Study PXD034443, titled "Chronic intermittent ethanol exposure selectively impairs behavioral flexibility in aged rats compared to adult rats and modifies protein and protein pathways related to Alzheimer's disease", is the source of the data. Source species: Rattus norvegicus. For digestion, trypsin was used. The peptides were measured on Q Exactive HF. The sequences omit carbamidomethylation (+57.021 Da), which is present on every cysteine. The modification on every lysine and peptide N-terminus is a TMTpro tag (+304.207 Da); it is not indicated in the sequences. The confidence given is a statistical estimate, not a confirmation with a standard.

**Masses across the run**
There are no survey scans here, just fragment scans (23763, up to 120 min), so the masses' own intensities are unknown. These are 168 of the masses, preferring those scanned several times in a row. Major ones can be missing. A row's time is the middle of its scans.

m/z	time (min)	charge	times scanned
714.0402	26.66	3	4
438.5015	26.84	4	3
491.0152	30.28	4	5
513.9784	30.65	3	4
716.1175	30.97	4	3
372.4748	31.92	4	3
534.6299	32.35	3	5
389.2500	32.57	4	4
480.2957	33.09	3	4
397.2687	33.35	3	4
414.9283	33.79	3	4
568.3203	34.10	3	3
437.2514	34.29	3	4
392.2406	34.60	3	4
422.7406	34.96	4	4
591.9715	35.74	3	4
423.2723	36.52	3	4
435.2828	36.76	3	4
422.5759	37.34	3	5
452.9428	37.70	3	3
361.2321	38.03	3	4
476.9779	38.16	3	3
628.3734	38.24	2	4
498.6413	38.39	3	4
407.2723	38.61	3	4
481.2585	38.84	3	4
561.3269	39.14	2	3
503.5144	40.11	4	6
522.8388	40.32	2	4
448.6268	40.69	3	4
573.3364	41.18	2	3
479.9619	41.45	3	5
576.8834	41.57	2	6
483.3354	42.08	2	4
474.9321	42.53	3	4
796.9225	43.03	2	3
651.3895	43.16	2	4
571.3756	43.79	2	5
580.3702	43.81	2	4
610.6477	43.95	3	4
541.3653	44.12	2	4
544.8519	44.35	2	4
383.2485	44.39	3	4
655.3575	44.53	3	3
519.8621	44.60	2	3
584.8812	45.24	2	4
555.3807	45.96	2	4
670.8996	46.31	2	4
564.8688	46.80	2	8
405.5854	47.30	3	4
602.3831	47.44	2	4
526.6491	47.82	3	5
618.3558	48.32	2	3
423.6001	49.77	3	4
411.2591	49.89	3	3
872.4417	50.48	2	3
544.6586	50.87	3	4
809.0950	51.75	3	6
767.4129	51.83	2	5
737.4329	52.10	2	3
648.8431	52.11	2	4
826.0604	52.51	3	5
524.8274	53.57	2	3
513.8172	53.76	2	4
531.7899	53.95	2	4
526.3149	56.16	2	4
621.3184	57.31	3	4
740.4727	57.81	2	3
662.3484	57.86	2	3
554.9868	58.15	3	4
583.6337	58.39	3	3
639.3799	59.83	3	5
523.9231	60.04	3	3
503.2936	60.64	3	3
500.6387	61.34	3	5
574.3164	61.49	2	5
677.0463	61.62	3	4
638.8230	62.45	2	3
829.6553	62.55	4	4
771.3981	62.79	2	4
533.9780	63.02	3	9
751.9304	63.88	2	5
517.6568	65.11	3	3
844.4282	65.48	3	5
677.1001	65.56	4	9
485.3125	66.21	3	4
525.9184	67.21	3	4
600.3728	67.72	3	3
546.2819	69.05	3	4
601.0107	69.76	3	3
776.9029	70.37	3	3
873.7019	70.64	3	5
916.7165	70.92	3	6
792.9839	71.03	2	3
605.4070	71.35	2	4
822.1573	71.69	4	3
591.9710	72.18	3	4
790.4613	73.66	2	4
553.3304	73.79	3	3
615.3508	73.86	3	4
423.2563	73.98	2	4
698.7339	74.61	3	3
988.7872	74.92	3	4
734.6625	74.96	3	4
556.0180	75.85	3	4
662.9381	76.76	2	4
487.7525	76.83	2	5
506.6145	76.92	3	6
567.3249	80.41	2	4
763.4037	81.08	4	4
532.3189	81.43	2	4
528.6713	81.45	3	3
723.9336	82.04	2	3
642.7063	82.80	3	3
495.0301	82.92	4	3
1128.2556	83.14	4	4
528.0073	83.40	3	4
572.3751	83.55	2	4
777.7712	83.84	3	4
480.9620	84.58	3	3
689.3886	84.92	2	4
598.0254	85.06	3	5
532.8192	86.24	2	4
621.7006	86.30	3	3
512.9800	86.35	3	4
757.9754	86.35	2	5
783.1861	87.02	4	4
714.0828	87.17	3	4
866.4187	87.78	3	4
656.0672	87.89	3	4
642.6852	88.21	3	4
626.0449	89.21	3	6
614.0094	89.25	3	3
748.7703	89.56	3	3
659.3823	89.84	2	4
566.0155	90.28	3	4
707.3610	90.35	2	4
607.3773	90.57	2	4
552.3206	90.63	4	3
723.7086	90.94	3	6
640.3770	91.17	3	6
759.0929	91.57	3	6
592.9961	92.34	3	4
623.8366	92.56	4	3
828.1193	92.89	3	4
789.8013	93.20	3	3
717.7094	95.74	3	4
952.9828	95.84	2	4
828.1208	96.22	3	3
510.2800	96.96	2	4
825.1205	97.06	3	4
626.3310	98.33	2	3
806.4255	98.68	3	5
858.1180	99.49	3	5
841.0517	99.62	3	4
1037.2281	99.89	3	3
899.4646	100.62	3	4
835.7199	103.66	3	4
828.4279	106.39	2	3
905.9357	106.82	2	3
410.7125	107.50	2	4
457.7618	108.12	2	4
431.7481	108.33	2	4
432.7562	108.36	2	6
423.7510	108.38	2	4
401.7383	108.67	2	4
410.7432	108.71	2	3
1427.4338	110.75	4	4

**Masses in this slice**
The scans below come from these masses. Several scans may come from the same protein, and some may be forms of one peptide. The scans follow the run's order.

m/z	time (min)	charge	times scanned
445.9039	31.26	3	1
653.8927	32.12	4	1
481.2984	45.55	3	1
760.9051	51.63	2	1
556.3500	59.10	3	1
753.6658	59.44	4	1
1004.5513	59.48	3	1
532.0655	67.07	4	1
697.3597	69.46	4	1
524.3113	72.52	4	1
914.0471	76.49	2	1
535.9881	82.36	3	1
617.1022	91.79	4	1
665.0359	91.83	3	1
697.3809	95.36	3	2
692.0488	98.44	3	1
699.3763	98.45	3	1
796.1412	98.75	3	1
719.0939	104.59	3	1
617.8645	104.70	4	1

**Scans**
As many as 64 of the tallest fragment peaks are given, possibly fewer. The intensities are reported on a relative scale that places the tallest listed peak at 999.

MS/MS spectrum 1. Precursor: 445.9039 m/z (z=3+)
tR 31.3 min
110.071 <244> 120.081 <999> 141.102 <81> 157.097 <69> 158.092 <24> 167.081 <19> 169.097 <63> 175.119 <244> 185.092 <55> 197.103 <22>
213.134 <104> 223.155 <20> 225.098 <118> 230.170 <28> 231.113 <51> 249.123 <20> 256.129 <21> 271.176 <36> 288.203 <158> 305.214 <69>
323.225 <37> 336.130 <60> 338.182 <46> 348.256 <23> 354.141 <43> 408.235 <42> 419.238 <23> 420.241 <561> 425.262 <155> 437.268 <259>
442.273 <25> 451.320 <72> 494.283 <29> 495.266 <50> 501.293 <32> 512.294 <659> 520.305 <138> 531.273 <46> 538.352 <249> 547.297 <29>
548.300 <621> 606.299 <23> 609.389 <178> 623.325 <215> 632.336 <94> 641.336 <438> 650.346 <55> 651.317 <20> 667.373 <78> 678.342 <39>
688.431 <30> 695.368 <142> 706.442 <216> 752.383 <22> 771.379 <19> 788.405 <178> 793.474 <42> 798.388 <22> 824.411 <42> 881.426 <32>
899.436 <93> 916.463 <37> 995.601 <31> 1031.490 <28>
Interpretation: DQFESHLR, 99%
Source protein: Acid ceramidase (Asah1, Q6P7S1)
Ion assignments: y1 = 175.119; y2 = 288.203; y3 = 425.262; y3++ = 213.134; y4 = 512.294; y5 = 641.336; y6 = 788.405; y7 = 916.463; b1 = 420.241; b2 = 548.300; b3 = 695.368; b4 = 824.411; y1-NH3 = 158.092; y2-NH3 = 271.176; y3-NH3 = 408.235; y4-H2O = 494.283; y4-NH3 = 495.266; y5-H2O = 623.325; y6-NH3 = 771.379; y7-NH3 = 899.436; b2-NH3 = 531.273; b3-NH3 = 678.342; a2 = 520.305; a3 = 667.373; int. SH-CO = 197.103; int. SH = 225.098; int. ESH-H2O = 336.130; int. SHL = 338.182; int. ESH = 354.141; Imm-H = 110.071; Imm-F = 120.081; tag ion = 305.214

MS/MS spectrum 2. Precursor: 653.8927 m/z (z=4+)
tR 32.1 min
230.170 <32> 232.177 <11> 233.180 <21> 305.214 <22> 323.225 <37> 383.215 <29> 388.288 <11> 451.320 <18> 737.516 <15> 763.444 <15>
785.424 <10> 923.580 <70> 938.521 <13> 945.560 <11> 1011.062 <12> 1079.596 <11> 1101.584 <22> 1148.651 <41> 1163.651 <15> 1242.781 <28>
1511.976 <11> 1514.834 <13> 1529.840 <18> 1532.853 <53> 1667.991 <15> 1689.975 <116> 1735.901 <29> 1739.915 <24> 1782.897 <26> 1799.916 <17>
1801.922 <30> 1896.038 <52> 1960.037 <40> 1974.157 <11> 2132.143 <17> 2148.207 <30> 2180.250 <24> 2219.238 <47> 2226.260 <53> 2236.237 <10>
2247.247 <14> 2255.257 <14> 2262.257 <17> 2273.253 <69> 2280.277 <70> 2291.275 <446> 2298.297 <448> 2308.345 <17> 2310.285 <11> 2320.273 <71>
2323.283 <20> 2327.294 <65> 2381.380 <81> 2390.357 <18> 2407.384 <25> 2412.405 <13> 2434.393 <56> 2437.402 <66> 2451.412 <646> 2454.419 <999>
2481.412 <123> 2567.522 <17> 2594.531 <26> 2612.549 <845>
Interpretation: KADGVKPQTNSTK and a sodium ion in place of a proton (+21.982 Da), position not fixed by the fragments, 35%
Source protein: Calcium/calmodulin-dependent protein kinase type II subunit beta (Camk2b, P08413), if the peptide is right
Ion assignments: y1 = 451.320; y7 = 1079.596; y10 = 1667.991; y12++ = 938.521; b1 = 737.516; b3 = 945.560; b10 = 1974.157; p = 2612.549; tag ion = 305.214

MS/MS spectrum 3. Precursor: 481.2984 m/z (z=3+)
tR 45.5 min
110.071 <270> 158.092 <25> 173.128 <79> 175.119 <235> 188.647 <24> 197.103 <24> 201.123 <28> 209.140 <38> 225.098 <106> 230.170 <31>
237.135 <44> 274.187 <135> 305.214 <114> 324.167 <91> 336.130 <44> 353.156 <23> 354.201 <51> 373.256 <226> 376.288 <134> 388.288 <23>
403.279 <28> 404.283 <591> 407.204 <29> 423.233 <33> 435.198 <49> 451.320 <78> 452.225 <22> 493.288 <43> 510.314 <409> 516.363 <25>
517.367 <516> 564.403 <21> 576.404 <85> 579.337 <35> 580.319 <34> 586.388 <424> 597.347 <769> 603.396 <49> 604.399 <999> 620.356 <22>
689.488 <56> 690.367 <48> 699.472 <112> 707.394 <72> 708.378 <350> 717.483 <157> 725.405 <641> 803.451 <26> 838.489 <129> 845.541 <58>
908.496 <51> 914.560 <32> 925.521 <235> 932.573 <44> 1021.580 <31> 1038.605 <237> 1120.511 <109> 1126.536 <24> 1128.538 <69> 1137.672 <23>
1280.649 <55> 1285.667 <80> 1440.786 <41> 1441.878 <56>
Interpretation: VLSIQSHVVR, 99%
Source protein: Pyridoxal kinase (Pdxk, O35331)
Ion assignments: y1 = 175.119; y2 = 274.187; y3 = 373.256; y4 = 510.314; y5 = 597.347; y6 = 725.405; y7 = 838.489; y8 = 925.521; y9 = 1038.605; b1 = 404.283; b2 = 517.367; b3 = 604.399; b4 = 717.483; b5 = 845.541; b6 = 932.573; y1-NH3 = 158.092; y4-NH3 = 493.288; y5-H2O = 579.337; y5-NH3 = 580.319; y6-H2O = 707.394; y6-NH3 = 708.378; y6-H2O++ = 354.201; y8-NH3 = 908.496; y9-NH3 = 1021.580; b3-H2O = 586.388; b4-H2O = 699.472; b6-H2O = 914.560; a1 = 376.288; a3 = 576.404; a4 = 689.488; p = 1441.878; int. LS-CO = 173.128; int. SH-CO = 197.103; int. LS = 201.123; int. HV-CO = 209.140; int. SH = 225.098; int. HV = 237.135; int. SHV = 324.167; int. QSH = 353.156; int. SHVV = 423.233; int. QSHV = 452.225; Imm-H = 110.071; tag ion = 305.214

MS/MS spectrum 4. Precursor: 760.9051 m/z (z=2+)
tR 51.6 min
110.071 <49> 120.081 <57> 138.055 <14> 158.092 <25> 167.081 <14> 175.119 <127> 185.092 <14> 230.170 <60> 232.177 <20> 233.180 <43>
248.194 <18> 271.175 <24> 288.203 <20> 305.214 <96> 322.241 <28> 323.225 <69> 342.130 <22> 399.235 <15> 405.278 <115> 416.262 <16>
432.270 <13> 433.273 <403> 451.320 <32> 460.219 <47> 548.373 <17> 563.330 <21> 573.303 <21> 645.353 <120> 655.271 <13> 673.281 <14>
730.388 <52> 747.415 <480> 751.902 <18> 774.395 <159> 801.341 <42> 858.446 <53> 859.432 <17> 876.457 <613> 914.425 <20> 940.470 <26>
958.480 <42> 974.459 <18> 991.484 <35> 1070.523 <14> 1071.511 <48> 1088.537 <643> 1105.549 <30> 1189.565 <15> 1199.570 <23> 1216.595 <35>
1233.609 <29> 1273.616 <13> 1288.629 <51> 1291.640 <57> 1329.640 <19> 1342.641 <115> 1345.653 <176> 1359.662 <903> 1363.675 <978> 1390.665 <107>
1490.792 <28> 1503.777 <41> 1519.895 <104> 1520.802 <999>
Interpretation: QPDEPSFQIR, 99%
Source protein: small monomeric GTPase (Rab37, A0A8I6ALE4)
Ion assignments: y1 = 175.119; y2 = 288.203; y3 = 416.262; y4 = 563.330; y6 = 747.415; y7 = 876.457; y8 = 991.484; y9 = 1088.537; b1 = 433.273; b3 = 645.353; b4 = 774.395; b6 = 958.480; b7 = 1105.549; b8 = 1233.609; y1-NH3 = 158.092; y2-NH3 = 271.175; y3-NH3 = 399.235; y6-NH3 = 730.388; y7-H2O = 858.446; y7-NH3 = 859.432; y8-NH3 = 974.459; y9-H2O = 1070.523; y9-NH3 = 1071.511; b6-H2O = 940.470; a1 = 405.278; p-H2O++ = 751.902; p = 1520.802; int. PS-H2O = 167.081; int. PS = 185.092; int. PDE = 342.130; int. PSFQ = 460.219; int. PSFQI = 573.303; int. PDEPSF = 673.281; Imm-F = 120.081; tag ion = 305.214

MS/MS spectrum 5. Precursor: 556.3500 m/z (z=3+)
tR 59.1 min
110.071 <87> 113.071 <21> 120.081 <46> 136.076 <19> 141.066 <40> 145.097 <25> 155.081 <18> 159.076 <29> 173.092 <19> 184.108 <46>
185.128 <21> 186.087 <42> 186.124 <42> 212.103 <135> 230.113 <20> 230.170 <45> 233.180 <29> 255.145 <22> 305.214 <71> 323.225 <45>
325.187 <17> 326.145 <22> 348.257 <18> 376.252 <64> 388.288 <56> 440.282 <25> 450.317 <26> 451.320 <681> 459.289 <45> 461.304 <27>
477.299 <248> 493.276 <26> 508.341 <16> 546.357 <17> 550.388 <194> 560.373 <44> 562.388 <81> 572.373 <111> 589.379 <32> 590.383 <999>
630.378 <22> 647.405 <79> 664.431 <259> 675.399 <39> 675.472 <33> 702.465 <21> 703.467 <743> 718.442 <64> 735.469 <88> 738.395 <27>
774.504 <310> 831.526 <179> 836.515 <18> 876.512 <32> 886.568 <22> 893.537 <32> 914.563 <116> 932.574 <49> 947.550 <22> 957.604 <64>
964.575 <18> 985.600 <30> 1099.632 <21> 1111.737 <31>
Interpretation: ATIIAGTANVK, 99%
Source protein: Golgin subfamily A member 5 (Golga5, Q3ZU82)
Ion assignments: y1 = 451.320; y2 = 550.388; y3 = 664.431; y4 = 735.469; y5 = 836.515; y6 = 893.537; y7 = 964.575; b1 = 376.252; b2 = 477.299; b3 = 590.383; b4 = 703.467; b5 = 774.504; b6 = 831.526; b7 = 932.574; y3-NH3 = 647.405; y4-NH3 = 718.442; y6-NH3 = 876.512; y7-NH3 = 947.550; b2-H2O = 459.289; b3-H2O = 572.373; b7-H2O = 914.563; b8-H2O = 985.600; a1 = 348.257; a3 = 562.388; a4 = 675.472; int. GT-H2O = 141.066; int. TA-CO = 145.097; int. TA-H2O = 155.081; int. GT = 159.076; int. TA = 173.092; int. IA = 185.128; int. AN = 186.087; int. AGT-H2O = 212.103; int. AGT = 230.113; tag ion = 305.214

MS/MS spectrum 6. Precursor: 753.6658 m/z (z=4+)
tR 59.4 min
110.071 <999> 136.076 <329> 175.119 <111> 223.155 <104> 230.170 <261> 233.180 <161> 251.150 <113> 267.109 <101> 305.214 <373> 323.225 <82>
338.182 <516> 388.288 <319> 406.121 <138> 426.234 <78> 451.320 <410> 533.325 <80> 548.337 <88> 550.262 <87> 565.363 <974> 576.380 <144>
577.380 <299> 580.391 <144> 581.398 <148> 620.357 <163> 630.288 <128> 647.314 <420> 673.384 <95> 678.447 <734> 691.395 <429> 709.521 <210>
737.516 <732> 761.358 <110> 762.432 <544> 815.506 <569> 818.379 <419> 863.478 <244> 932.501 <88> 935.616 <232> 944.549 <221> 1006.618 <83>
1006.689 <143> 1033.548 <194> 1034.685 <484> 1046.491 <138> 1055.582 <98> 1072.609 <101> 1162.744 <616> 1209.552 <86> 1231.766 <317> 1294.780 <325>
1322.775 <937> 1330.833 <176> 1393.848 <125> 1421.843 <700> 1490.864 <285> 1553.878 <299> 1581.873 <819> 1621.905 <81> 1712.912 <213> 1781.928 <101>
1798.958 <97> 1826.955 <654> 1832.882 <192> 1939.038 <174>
Interpretation: KPTVQCVCMNLQEHLNK, 99%
Source protein: Fructose-2,6-bisphosphatase TIGAR (Tigar, A0A0G2K8S8)
Ion assignments: y1 = 451.320; y2 = 565.363; y3 = 678.447; y4 = 815.506; y5 = 944.549; y6 = 1072.609; b1 = 737.516; b3 = 935.616; b4 = 1034.685; b5 = 1162.744; b6 = 1322.775; b7 = 1421.843; b8 = 1581.873; b9 = 1712.912; b10 = 1826.955; y2-NH3 = 548.337; y6-NH3 = 1055.582; y12-NH3 = 1832.882; a1 = 709.521; a4 = 1006.689; a6 = 1294.780; a7 = 1393.848; a8 = 1553.878; a10 = 1798.958; int. HL-CO = 223.155; int. HL = 251.150; int. EH = 267.109; int. CMN = 406.121; int. PTVQ = 426.234; Imm-H = 110.071; tag ion = 305.214

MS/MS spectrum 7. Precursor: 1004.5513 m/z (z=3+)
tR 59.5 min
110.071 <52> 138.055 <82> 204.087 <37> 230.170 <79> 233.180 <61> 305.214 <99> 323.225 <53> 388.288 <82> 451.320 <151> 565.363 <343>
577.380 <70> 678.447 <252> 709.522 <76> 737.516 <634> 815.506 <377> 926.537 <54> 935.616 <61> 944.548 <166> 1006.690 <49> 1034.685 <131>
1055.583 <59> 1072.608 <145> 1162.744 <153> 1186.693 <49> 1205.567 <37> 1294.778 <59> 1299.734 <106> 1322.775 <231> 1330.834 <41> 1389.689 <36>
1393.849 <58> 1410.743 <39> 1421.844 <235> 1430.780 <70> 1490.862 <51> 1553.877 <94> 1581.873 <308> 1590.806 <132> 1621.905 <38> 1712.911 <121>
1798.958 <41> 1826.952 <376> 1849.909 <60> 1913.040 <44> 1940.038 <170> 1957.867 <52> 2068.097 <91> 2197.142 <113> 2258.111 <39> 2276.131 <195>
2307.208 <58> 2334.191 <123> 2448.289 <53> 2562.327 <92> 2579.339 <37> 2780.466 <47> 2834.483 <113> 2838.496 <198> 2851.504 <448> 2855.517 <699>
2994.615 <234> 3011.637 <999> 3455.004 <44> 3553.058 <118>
The same neutral mass as scan 6, at another charge and at about the same time. Shared peaks include scan 6's b9, b10, y1, y2, y3, y4, y5 and y6.
Interpretation: KPTVQCVCMNLQEHLNK, 99%
Source protein: Fructose-2,6-bisphosphatase TIGAR (Tigar, A0A0G2K8S8)
Ion assignments: y1 = 451.320; y2 = 565.363; y3 = 678.447; y4 = 815.506; y5 = 944.548; y6 = 1072.608; y8 = 1299.734; y9 = 1430.780; y10 = 1590.806; y12 = 1849.909; b1 = 737.516; b3 = 935.616; b4 = 1034.685; b5 = 1162.744; b6 = 1322.775; b7 = 1421.844; b8 = 1581.873; b9 = 1712.911; b10 = 1826.952; b11 = 1940.038; b12 = 2068.097; b13 = 2197.142; b14 = 2334.191; y5-H2O = 926.537; y6-NH3 = 1055.583; y16-NH3 = 2258.111; a1 = 709.522; a4 = 1006.690; a6 = 1294.778; a7 = 1393.849; a8 = 1553.877; a10 = 1798.958; p = 3011.637; Imm-H = 110.071; tag ion = 305.214

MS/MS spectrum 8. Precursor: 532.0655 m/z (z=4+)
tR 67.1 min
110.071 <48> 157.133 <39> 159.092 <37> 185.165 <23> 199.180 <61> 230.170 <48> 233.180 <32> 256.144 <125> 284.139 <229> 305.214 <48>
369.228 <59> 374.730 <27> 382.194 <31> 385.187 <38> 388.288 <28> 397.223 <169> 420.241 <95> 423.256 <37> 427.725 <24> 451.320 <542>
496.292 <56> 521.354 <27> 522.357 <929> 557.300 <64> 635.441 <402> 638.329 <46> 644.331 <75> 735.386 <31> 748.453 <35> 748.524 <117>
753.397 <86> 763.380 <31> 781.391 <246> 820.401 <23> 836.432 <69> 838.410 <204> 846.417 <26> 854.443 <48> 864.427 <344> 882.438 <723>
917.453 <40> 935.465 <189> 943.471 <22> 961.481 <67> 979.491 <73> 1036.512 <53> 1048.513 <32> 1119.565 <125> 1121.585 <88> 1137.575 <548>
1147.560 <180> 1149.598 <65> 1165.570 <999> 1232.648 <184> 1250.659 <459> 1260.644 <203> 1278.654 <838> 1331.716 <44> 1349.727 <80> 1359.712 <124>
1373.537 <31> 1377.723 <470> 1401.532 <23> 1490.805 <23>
Interpretation: DHSHTPWIVIIAK, 99%
Source protein: NEDD8-activating enzyme E1 regulatory subunit (Nae1, Q9Z1A5)
Ion assignments: y1 = 451.320; y2 = 522.357; y3 = 635.441; y4 = 748.524; b1 = 420.241; b2 = 557.300; b3 = 644.331; b4 = 781.391; b5 = 882.438; b6 = 979.491; b7 = 1165.570; b8 = 1278.654; b9 = 1377.723; b10 = 1490.805; b4-H2O = 763.380; b4-H2O++ = 382.194; b5-H2O = 864.427; b6-H2O = 961.481; b7-H2O = 1147.560; b8-H2O = 1260.644; b9-H2O = 1359.712; a4 = 753.397; a5 = 854.443; a7 = 1137.575; a8 = 1250.659; a9 = 1349.727; int. PW-CO = 256.144; int. PW = 284.139; int. TPW = 385.187; int. PWI = 397.223; int. PWIV = 496.292; Imm-H = 110.071; Imm-W = 159.092; tag ion = 305.214

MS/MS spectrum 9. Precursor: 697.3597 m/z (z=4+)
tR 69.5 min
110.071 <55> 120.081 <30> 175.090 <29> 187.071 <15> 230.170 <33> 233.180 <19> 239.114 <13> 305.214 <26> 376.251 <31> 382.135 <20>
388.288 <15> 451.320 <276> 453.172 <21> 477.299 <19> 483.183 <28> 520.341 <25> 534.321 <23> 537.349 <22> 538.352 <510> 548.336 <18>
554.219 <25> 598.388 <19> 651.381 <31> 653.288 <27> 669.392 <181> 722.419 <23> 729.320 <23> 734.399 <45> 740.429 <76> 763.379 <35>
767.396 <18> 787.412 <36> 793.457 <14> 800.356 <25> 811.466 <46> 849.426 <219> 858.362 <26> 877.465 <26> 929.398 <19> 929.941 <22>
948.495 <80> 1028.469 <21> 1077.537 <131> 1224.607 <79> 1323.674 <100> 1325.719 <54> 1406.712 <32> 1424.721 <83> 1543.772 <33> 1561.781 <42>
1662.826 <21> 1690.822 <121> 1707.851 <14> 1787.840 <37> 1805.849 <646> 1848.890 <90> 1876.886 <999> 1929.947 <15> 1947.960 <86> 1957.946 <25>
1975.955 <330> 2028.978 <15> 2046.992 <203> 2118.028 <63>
Interpretation: ATGEADVEFVTHEDAVAAMSK, 99%
Source protein: Heterogeneous nuclear ribonucleoprotein H3 (Hnrnph3, D4ABK7)
Ion assignments: y1 = 451.320; y2 = 538.352; y3 = 669.392; y4 = 740.429; y5 = 811.466; b1 = 376.251; b2 = 477.299; b3 = 534.321; b5 = 734.399; b6 = 849.426; b7 = 948.495; b8 = 1077.537; b9 = 1224.607; b10 = 1323.674; b11 = 1424.721; b12 = 1561.781; b13 = 1690.822; b14 = 1805.849; b15 = 1876.886; b16 = 1975.955; b17 = 2046.992; b18 = 2118.028; y2-H2O = 520.341; y3-H2O = 651.381; y4-H2O = 722.419; y5-H2O = 793.457; b11-H2O = 1406.712; b12-H2O = 1543.772; b14-H2O = 1787.840; b15-H2O++ = 929.941; b16-H2O = 1957.946; b17-H2O = 2028.978; a13 = 1662.826; a15 = 1848.890; a16 = 1947.960; int. GE = 187.071; int. TH = 239.114; int. HED = 382.135; int. HEDA = 453.172; int. THED = 483.183; Imm-H = 110.071; Imm-F = 120.081; tag ion = 305.214

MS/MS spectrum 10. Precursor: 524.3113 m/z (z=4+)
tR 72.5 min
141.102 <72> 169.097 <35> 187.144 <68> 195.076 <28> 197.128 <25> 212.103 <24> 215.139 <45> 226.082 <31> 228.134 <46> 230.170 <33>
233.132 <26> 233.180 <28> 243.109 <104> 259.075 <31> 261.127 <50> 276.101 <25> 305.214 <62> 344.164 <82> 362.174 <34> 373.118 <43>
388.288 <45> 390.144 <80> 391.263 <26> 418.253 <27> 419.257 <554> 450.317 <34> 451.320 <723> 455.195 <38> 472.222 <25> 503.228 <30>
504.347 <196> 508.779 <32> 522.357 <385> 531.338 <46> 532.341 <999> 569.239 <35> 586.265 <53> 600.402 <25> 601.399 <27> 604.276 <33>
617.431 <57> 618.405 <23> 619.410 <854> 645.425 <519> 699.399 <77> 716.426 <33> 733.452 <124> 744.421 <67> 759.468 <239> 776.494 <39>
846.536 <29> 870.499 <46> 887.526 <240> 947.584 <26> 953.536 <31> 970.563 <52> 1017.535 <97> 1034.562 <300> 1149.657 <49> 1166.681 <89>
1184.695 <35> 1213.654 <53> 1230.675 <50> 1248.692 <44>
Interpretation: NLINQM[+15.9949]LTINPAK, 99%
Source protein: Calcium/calmodulin-dependent protein kinase type II subunit beta (Camk2b, P08413) (or a close relative)
Ion assignments: y1 = 451.320; y2 = 522.357; y3 = 619.410; y4 = 733.452; y5 = 846.536; y6 = 947.584; b1 = 419.257; b2 = 532.341; b3 = 645.425; b4 = 759.468; b5 = 887.526; b6 = 1034.562; b8 = 1248.692; y3-H2O = 601.399; y4-NH3 = 716.426; b5-NH3 = 870.499; b6-CH4SO = 970.563; b6-NH3 = 1017.535; b8-CH4SO = 1184.695; b8-H2O = 1230.675; a1 = 391.263; a2 = 504.347; a3 = 617.431; int. PA-CO = 141.102; int. PA = 169.097; int. LT-CO = 187.144; int. LT-H2O = 197.128; int. NP = 212.103; int. LT = 215.139; int. IN = 228.134; int. M[+15.9949]L-CO = 233.132; int. NQ = 243.109; int. M[+15.9949]L = 261.127; int. QM[+15.9949] = 276.101; int. M[+15.9949]LT-H2O = 344.164; int. M[+15.9949]LT = 362.174; int. NQM[+15.9949] = 390.144; int. INQM[+15.9949] = 503.228; tag ion = 305.214

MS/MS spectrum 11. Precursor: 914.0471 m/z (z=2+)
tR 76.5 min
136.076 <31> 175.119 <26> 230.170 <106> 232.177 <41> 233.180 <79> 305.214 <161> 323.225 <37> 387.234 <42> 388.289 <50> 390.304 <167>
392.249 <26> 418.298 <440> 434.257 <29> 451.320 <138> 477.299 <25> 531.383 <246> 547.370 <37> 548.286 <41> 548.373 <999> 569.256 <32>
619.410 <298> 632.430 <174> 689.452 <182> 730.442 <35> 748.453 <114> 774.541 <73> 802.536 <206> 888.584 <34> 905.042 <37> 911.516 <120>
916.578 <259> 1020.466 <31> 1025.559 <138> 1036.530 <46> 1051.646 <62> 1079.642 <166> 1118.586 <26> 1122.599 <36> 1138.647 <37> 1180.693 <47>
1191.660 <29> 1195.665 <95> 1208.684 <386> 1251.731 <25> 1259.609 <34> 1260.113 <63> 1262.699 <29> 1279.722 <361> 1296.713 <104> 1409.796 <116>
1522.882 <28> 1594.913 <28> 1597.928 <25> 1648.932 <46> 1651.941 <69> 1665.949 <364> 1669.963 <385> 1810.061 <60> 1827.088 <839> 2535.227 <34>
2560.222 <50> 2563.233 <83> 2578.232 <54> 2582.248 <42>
Interpretation: ILTGLNYEAPK, 99%
Source protein: Sterol-4-alpha-carboxylate 3-dehydrogenase, decarboxylating (Nsdhl, Q5PPL3)
Ion assignments: y1 = 451.320; y2 = 548.373; y3 = 619.410; y4 = 748.453; y5 = 911.516; y6 = 1025.559; y7 = 1138.647; y8 = 1195.665; y9 = 1296.713; y10 = 1409.796; b1 = 418.298; b2 = 531.383; b3 = 632.430; b4 = 689.452; b5 = 802.536; b6 = 916.578; b7 = 1079.642; b8 = 1208.684; b9 = 1279.722; y4-H2O = 730.442; b8-NH3 = 1191.660; b9-NH3 = 1262.699; a1 = 390.304; a5 = 774.541; a6 = 888.584; a7 = 1051.646; a8 = 1180.693; a9 = 1251.731; p-H2O++ = 905.042; p = 1827.088; Imm-Y = 136.076; tag ion = 305.214

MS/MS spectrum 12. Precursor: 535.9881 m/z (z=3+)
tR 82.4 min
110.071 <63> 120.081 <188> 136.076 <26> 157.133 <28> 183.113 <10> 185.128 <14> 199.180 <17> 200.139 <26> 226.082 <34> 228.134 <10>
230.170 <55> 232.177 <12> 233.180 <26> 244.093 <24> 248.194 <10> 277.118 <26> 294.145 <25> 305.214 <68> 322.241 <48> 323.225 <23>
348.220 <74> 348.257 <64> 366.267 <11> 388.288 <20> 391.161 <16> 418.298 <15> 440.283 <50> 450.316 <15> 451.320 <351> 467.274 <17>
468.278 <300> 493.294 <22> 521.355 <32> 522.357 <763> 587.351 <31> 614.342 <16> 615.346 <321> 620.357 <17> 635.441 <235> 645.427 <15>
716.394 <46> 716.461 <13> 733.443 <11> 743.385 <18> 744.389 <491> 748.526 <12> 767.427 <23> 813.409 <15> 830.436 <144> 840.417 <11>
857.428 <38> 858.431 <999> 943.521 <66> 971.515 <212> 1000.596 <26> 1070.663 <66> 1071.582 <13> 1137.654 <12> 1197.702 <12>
Interpretation: YFENLLAK, 99%
Source protein: Calcium/calmodulin-dependent protein kinase type II subunit beta (Camk2b, P08413)
Ion assignments: y1 = 451.320; y2 = 522.357; y3 = 635.441; y4 = 748.526; b1 = 468.278; b2 = 615.346; b3 = 744.389; b4 = 858.431; b5 = 971.515; b4-H2O = 840.417; a1 = 440.283; a2 = 587.351; a3 = 716.394; a4 = 830.436; a5 = 943.521; int. LA-CO = 157.133; int. LA = 185.128; int. NL-CO = 200.139; int. EN-H2O = 226.082; int. NL = 228.134; int. EN = 244.093; int. FE = 277.118; int. FEN = 391.161; Imm-F = 120.081; Imm-Y = 136.076; tag ion = 305.214

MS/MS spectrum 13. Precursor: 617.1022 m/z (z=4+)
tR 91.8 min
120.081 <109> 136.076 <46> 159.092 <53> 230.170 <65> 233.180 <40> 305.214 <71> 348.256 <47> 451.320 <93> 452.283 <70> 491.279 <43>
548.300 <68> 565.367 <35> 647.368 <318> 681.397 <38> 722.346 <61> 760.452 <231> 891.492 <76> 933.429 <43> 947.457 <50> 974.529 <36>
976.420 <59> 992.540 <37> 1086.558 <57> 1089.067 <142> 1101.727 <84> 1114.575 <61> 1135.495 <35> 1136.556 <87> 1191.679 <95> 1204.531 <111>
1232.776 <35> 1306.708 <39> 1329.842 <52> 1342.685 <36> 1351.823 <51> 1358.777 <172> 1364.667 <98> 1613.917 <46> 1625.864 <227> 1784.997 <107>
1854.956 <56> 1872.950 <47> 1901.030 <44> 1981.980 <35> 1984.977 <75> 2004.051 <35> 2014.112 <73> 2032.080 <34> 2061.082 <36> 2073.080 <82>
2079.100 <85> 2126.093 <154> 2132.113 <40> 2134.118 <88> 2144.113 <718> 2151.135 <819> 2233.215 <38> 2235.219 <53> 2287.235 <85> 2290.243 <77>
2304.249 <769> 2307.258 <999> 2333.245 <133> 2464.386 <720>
Interpretation: FLDTAFDLDAFKK + a sodium ion in place of a proton (+21.982 Da) (site open), 40%
Source protein: 2-oxoglutarate dehydrogenase complex component E1 (Ogdh, Q5XI78), if the peptide is right
Ion assignments: y1 = 451.320; y4 = 1101.727; y6 = 1329.842; y8 = 1613.917; y11 = 1901.030; y12 = 2014.112; b1 = 452.283; b2 = 565.367; b7 = 1136.556; b9 = 1364.667; Imm-F = 120.081; tag ion = 305.214

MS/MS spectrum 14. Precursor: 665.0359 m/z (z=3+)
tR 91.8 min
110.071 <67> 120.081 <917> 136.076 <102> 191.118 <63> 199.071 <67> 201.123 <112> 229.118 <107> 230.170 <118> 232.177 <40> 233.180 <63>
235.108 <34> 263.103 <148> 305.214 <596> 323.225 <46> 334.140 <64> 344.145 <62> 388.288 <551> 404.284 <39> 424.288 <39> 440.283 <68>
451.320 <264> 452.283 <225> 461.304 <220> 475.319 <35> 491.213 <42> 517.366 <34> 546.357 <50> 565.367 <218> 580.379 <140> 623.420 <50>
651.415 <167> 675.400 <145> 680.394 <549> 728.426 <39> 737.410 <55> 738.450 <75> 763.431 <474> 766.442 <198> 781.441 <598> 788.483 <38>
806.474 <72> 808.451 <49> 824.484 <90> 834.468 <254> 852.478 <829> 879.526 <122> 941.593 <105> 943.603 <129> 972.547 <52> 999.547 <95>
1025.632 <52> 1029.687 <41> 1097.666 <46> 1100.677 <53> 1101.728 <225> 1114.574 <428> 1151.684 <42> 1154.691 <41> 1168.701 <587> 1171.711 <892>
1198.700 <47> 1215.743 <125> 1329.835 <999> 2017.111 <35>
Interpretation: no reliable match

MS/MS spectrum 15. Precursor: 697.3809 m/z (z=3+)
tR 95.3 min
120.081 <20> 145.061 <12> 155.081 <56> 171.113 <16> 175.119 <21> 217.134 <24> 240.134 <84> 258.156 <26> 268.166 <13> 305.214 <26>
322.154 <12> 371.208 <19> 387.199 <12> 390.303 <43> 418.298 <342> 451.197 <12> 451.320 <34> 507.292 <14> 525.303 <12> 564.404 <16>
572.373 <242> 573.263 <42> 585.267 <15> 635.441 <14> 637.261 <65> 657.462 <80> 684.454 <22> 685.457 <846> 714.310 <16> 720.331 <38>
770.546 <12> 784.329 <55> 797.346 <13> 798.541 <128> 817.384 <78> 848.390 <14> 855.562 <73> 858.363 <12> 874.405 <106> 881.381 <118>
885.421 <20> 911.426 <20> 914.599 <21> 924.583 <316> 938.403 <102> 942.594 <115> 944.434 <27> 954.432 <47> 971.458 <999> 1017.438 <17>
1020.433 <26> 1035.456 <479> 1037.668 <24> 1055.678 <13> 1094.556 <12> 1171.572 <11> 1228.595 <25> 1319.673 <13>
Interpretation: LPGLIGSIPGPFGEEM[+15.9949]R, 99%
Source protein: Acid ceramidase (Asah1, Q6P7S1)
Ion assignments: y1 = 175.119; y2 = 322.154; y3 = 451.197; y5 = 637.261; y6 = 784.329; y7 = 881.381; y8 = 938.403; y9 = 1035.456; b1 = 418.298; b3 = 572.373; b4 = 685.457; b5 = 798.541; b6 = 855.562; b7 = 942.594; b8 = 1055.678; y2-CH4SO = 258.156; y3-CH4SO = 387.199; y5-CH4SO = 573.263; y6-CH4SO = 720.331; y7-CH4SO = 817.384; y8-CH4SO = 874.405; y9-CH4SO = 971.458; y9-H2O = 1017.438; y11-CH4SO = 1171.572; y12-CH4SO = 1228.595; b7-H2O = 924.583; b8-H2O = 1037.668; a1 = 390.303; a4 = 657.462; a5 = 770.546; a7 = 914.599; int. GS = 145.061; int. PG = 155.081; int. GL = 171.113; int. PGL = 268.166; int. PGLIGS = 525.303; int. PGPFGE = 585.267; Imm-F = 120.081; tag ion = 305.214

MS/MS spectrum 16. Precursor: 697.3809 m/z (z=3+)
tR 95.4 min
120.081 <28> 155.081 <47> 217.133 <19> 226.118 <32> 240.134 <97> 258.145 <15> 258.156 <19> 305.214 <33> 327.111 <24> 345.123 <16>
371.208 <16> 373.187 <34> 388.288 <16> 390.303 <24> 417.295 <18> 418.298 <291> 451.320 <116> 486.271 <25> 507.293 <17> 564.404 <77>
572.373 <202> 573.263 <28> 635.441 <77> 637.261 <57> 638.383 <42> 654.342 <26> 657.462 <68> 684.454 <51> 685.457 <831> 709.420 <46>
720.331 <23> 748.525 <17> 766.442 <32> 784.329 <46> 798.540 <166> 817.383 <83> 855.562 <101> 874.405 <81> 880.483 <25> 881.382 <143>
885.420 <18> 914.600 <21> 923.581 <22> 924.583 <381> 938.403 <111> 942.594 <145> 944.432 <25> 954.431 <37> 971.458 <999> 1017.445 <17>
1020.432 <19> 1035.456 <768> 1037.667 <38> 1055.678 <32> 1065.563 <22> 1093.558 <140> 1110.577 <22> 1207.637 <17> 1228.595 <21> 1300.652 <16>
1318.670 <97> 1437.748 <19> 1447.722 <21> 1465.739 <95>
The same precursor as scan 15 and at about the same time. Recurring here: that scan's b6, b7, b8, y5, y6, y7, y8 and y9.
Interpretation: LPGLIGSIPGPFGEEM[+15.9949]R, 99%
Source protein: Acid ceramidase (Asah1, Q6P7S1)
Ion assignments: y5 = 637.261; y6 = 784.329; y7 = 881.382; y8 = 938.403; y9 = 1035.456; b1 = 418.298; b3 = 572.373; b4 = 685.457; b5 = 798.540; b6 = 855.562; b7 = 942.594; b8 = 1055.678; y2-CH4SO = 258.156; y5-CH4SO = 573.263; y6-CH4SO = 720.331; y7-CH4SO = 817.383; y8-CH4SO = 874.405; y9-CH4SO = 971.458; y9-H2O = 1017.445; y12-CH4SO = 1228.595; b7-H2O = 924.583; b8-H2O = 1037.667; a1 = 390.303; a4 = 657.462; a7 = 914.600; int. PG = 155.081; int. IGS-H2O = 240.134; int. IGS = 258.145; Imm-F = 120.081; tag ion = 305.214

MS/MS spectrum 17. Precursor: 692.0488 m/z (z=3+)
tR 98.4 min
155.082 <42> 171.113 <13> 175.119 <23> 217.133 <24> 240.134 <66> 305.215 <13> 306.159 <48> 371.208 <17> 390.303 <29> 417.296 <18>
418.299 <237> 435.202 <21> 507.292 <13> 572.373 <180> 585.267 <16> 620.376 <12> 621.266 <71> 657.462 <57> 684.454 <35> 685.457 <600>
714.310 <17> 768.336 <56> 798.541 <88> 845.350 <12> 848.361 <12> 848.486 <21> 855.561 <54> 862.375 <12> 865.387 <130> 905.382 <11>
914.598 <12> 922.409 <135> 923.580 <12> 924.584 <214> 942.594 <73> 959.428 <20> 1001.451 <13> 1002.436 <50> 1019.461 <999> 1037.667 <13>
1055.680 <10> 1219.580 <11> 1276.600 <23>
Compared with scan 15, the neutral mass is about 16.00 Da lighter. Shared peaks include that scan's b1, b3, b4, b5, b6, b7, b8 and y1. Shifted by that mass: that scan's y2 to 306.159, y3 to 435.202, y5 to 621.266, y6 to 768.336, y7 to 865.387.
Interpretation: LPGLIGSIPGPFGEEMR, 99%
Source protein: Acid ceramidase (Asah1, Q6P7S1)
Ion assignments: y1 = 175.119; y2 = 306.159; y3 = 435.202; y5 = 621.266; y6 = 768.336; y7 = 865.387; y8 = 922.409; y9 = 1019.461; y11 = 1219.580; y12 = 1276.600; b1 = 418.299; b3 = 572.373; b4 = 685.457; b5 = 798.541; b6 = 855.561; b7 = 942.594; b8 = 1055.680; y7-NH3 = 848.361; y8-NH3 = 905.382; y9-H2O = 1001.451; y9-NH3 = 1002.436; b7-H2O = 924.584; b8-H2O = 1037.667; a1 = 390.303; a4 = 657.462; a7 = 914.598; int. PG = 155.082; int. GL = 171.113; int. PGPFGE = 585.267; tag ion = 305.215

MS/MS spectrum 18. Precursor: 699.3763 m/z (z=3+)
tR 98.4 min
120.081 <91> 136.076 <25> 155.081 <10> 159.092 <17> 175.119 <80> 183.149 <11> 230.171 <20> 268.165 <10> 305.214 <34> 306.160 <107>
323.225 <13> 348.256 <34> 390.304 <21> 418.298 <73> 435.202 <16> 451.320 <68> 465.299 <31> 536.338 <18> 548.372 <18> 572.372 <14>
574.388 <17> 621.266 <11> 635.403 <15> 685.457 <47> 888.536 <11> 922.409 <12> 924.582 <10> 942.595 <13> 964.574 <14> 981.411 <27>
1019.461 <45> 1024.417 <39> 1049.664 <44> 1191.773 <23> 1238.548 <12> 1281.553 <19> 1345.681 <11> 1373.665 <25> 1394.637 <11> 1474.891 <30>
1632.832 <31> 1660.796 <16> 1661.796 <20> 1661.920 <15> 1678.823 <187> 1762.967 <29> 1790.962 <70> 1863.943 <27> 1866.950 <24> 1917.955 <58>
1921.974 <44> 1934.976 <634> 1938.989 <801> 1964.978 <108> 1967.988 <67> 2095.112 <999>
Interpretation: unassigned

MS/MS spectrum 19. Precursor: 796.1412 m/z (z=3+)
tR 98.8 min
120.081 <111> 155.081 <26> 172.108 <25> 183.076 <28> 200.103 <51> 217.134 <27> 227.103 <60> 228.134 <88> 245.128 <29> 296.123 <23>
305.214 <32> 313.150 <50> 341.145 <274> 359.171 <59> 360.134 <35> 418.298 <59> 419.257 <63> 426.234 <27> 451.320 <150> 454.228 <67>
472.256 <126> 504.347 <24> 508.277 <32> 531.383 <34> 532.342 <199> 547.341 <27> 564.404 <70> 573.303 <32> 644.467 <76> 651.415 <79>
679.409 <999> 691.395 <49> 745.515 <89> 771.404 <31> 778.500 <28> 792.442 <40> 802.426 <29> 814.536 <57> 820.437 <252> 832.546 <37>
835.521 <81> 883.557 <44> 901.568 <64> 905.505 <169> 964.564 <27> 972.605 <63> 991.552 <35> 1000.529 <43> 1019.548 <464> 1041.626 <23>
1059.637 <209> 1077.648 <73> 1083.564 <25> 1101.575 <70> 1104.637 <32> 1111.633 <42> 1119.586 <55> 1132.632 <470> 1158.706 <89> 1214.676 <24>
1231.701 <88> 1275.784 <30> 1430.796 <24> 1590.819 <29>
Interpretation: LILTSSASVVFEGVDIK, 99%
Source protein: Sterol-4-alpha-carboxylate 3-dehydrogenase, decarboxylating (Nsdhl, Q5PPL3)
Ion assignments: y1 = 451.320; y2 = 564.404; y4 = 778.500; y5 = 835.521; y6 = 964.564; y7 = 1111.633; b1 = 418.298; b2 = 531.383; b3 = 644.467; b4 = 745.515; b5 = 832.546; b8 = 1077.648; b10 = 1275.784; b5-H2O = 814.536; b6-H2O = 901.568; b7-H2O = 972.605; b8-H2O = 1059.637; b9-H2O = 1158.706; Imm-F = 120.081; tag ion = 305.214

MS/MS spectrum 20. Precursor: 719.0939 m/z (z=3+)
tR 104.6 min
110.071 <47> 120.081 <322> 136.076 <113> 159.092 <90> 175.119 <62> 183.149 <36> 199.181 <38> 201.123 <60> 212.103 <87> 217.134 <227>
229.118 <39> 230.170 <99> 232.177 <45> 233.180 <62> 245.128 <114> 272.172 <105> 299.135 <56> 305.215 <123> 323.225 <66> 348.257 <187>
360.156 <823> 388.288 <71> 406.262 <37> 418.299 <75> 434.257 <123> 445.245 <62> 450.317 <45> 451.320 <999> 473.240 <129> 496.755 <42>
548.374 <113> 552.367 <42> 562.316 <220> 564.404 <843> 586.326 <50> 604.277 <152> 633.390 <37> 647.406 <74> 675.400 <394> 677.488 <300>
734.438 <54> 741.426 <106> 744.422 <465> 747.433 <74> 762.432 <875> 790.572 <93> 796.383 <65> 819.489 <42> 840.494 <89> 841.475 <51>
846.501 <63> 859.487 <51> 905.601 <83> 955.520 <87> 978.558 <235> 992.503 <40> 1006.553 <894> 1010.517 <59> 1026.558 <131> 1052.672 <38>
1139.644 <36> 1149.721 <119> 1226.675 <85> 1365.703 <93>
Interpretation: EQLSPFPFDLLLK, 99%
Source protein: 2-oxoglutarate dehydrogenase complex component E1 (Ogdh, Q5XI78)
Ion assignments: y1 = 451.320; y2 = 564.404; y3 = 677.488; y4 = 790.572; y5 = 905.601; y6 = 1052.672; y7 = 1149.721; b1 = 434.257; b2 = 562.316; b3 = 675.400; b4 = 762.432; b5 = 859.487; b6 = 1006.553; b9 = 1365.703; b4-H2O = 744.422; b5-H2O = 841.475; a1 = 406.262; a3 = 647.406; a4 = 734.438; a6 = 978.558; int. LS = 201.123; int. PF-CO = 217.134; int. DL = 229.118; int. PF = 245.128; int. PFD = 360.156; int. LSPF = 445.245; int. PFDL = 473.240; int. PFDLL = 586.326; int. PFPFD = 604.277; Imm-F = 120.081; tag ion = 305.215

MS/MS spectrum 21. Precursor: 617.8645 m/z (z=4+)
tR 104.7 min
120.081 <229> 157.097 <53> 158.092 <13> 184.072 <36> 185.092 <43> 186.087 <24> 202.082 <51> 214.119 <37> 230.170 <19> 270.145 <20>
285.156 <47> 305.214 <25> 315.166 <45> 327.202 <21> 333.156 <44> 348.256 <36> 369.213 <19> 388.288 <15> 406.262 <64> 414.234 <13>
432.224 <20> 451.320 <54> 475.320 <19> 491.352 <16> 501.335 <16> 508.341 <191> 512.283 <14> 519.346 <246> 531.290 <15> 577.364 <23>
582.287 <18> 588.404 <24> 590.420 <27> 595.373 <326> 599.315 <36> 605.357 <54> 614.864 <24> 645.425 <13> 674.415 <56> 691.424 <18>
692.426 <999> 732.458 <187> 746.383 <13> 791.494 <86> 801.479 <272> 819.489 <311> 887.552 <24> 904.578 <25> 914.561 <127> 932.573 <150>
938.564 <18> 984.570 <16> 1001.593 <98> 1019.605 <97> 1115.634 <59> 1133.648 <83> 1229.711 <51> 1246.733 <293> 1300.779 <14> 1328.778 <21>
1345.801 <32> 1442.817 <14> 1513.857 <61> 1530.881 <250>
Interpretation: TLVNSISNLVNAFVPSGK, 99%
Source protein: Acid ceramidase (Asah1, Q6P7S1)
Ion assignments: y1 = 451.320; y2 = 508.341; y3 = 595.373; y4 = 692.426; y5 = 791.494; y6 = 938.564; b1 = 406.262; b2 = 519.346; b4 = 732.458; b5 = 819.489; b6 = 932.573; b7 = 1019.605; b8 = 1133.648; b9 = 1246.733; b10 = 1345.801; b12 = 1530.881; y3-H2O = 577.364; y4-H2O = 674.415; b2-H2O = 501.335; b5-H2O = 801.479; b6-H2O = 914.561; b7-H2O = 1001.593; b8-H2O = 1115.634; b9-NH3 = 1229.711; b10-NH3 = 1328.778; b11-NH3 = 1442.817; b12-NH3 = 1513.857; a2 = 491.352; a3 = 590.420; a6 = 904.578; int. PS-CO = 157.097; int. NA-CO = 158.092; int. NS-H2O = 184.072; int. PS = 185.092; int. NA = 186.087; int. NS = 202.082; int. VN = 214.119; int. VNA = 285.156; int. NSI = 315.166; int. LVN = 327.202; int. NAF = 333.156; int. LVNS = 414.234; int. VNAF = 432.224; Imm-F = 120.081; tag ion = 305.214

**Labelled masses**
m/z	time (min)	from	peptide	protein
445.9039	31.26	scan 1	DQFESHLR	Asah1
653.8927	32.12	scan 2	KADGVKPQTNSTK and a sodium ion in place of a proton (+21.982 Da), position not fixed by the fragments (only a guess)	Camk2b, if the peptide is right
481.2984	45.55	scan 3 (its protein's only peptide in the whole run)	VLSIQSHVVR	Pdxk (rests on one peptide)
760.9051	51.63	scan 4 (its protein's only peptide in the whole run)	QPDEPSFQIR	Rab37 (rests on one peptide)
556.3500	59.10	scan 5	ATIIAGTANVK	Golga5
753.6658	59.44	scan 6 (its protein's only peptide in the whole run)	KPTVQCVCMNLQEHLNK	Tigar (rests on one peptide)
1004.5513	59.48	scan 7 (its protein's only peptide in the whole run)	KPTVQCVCMNLQEHLNK	Tigar (rests on one peptide)
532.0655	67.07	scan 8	DHSHTPWIVIIAK	Nae1
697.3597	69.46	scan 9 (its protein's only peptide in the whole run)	ATGEADVEFVTHEDAVAAMSK	Hnrnph3 (rests on one peptide)
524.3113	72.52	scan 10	NLINQM[+15.9949]LTINPAK	Camk2b (or a close relative)
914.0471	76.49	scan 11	ILTGLNYEAPK	Nsdhl
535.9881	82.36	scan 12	YFENLLAK	Camk2b
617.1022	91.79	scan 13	FLDTAFDLDAFKK with a sodium ion in place of a proton (+21.982 Da); the site is not settled (only a guess)	Ogdh, if the peptide is right
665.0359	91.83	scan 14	unassigned	-
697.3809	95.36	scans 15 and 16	LPGLIGSIPGPFGEEM[+15.9949]R	Asah1
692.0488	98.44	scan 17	LPGLIGSIPGPFGEEMR	Asah1
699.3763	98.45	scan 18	unassigned	-
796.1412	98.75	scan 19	LILTSSASVVFEGVDIK	Nsdhl
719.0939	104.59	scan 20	EQLSPFPFDLLLK	Ogdh
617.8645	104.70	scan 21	TLVNSISNLVNAFVPSGK	Asah1

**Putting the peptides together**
- Scans 1, 15, 16, 17 and 21: 3 peptides of Acid ceramidase (Asah1, Q6P7S1). These scans cover residues 74-91, 100-116 and 378-385 of its 394 residues.
- Scans 10 and 12: 2 peptides of Calcium/calmodulin-dependent protein kinase type II subunit beta (Camk2b, P08413). These scans cover residues 247-259 and 462-469 of its 542 residues. 1 of the peptides could also come from a close relative. Scan 2 may belong here too.
- Scans 11 and 19: 2 peptides of Sterol-4-alpha-carboxylate 3-dehydrogenase, decarboxylating (Nsdhl, Q5PPL3). These scans cover residues 129-145 and 271-281 of its 362 residues.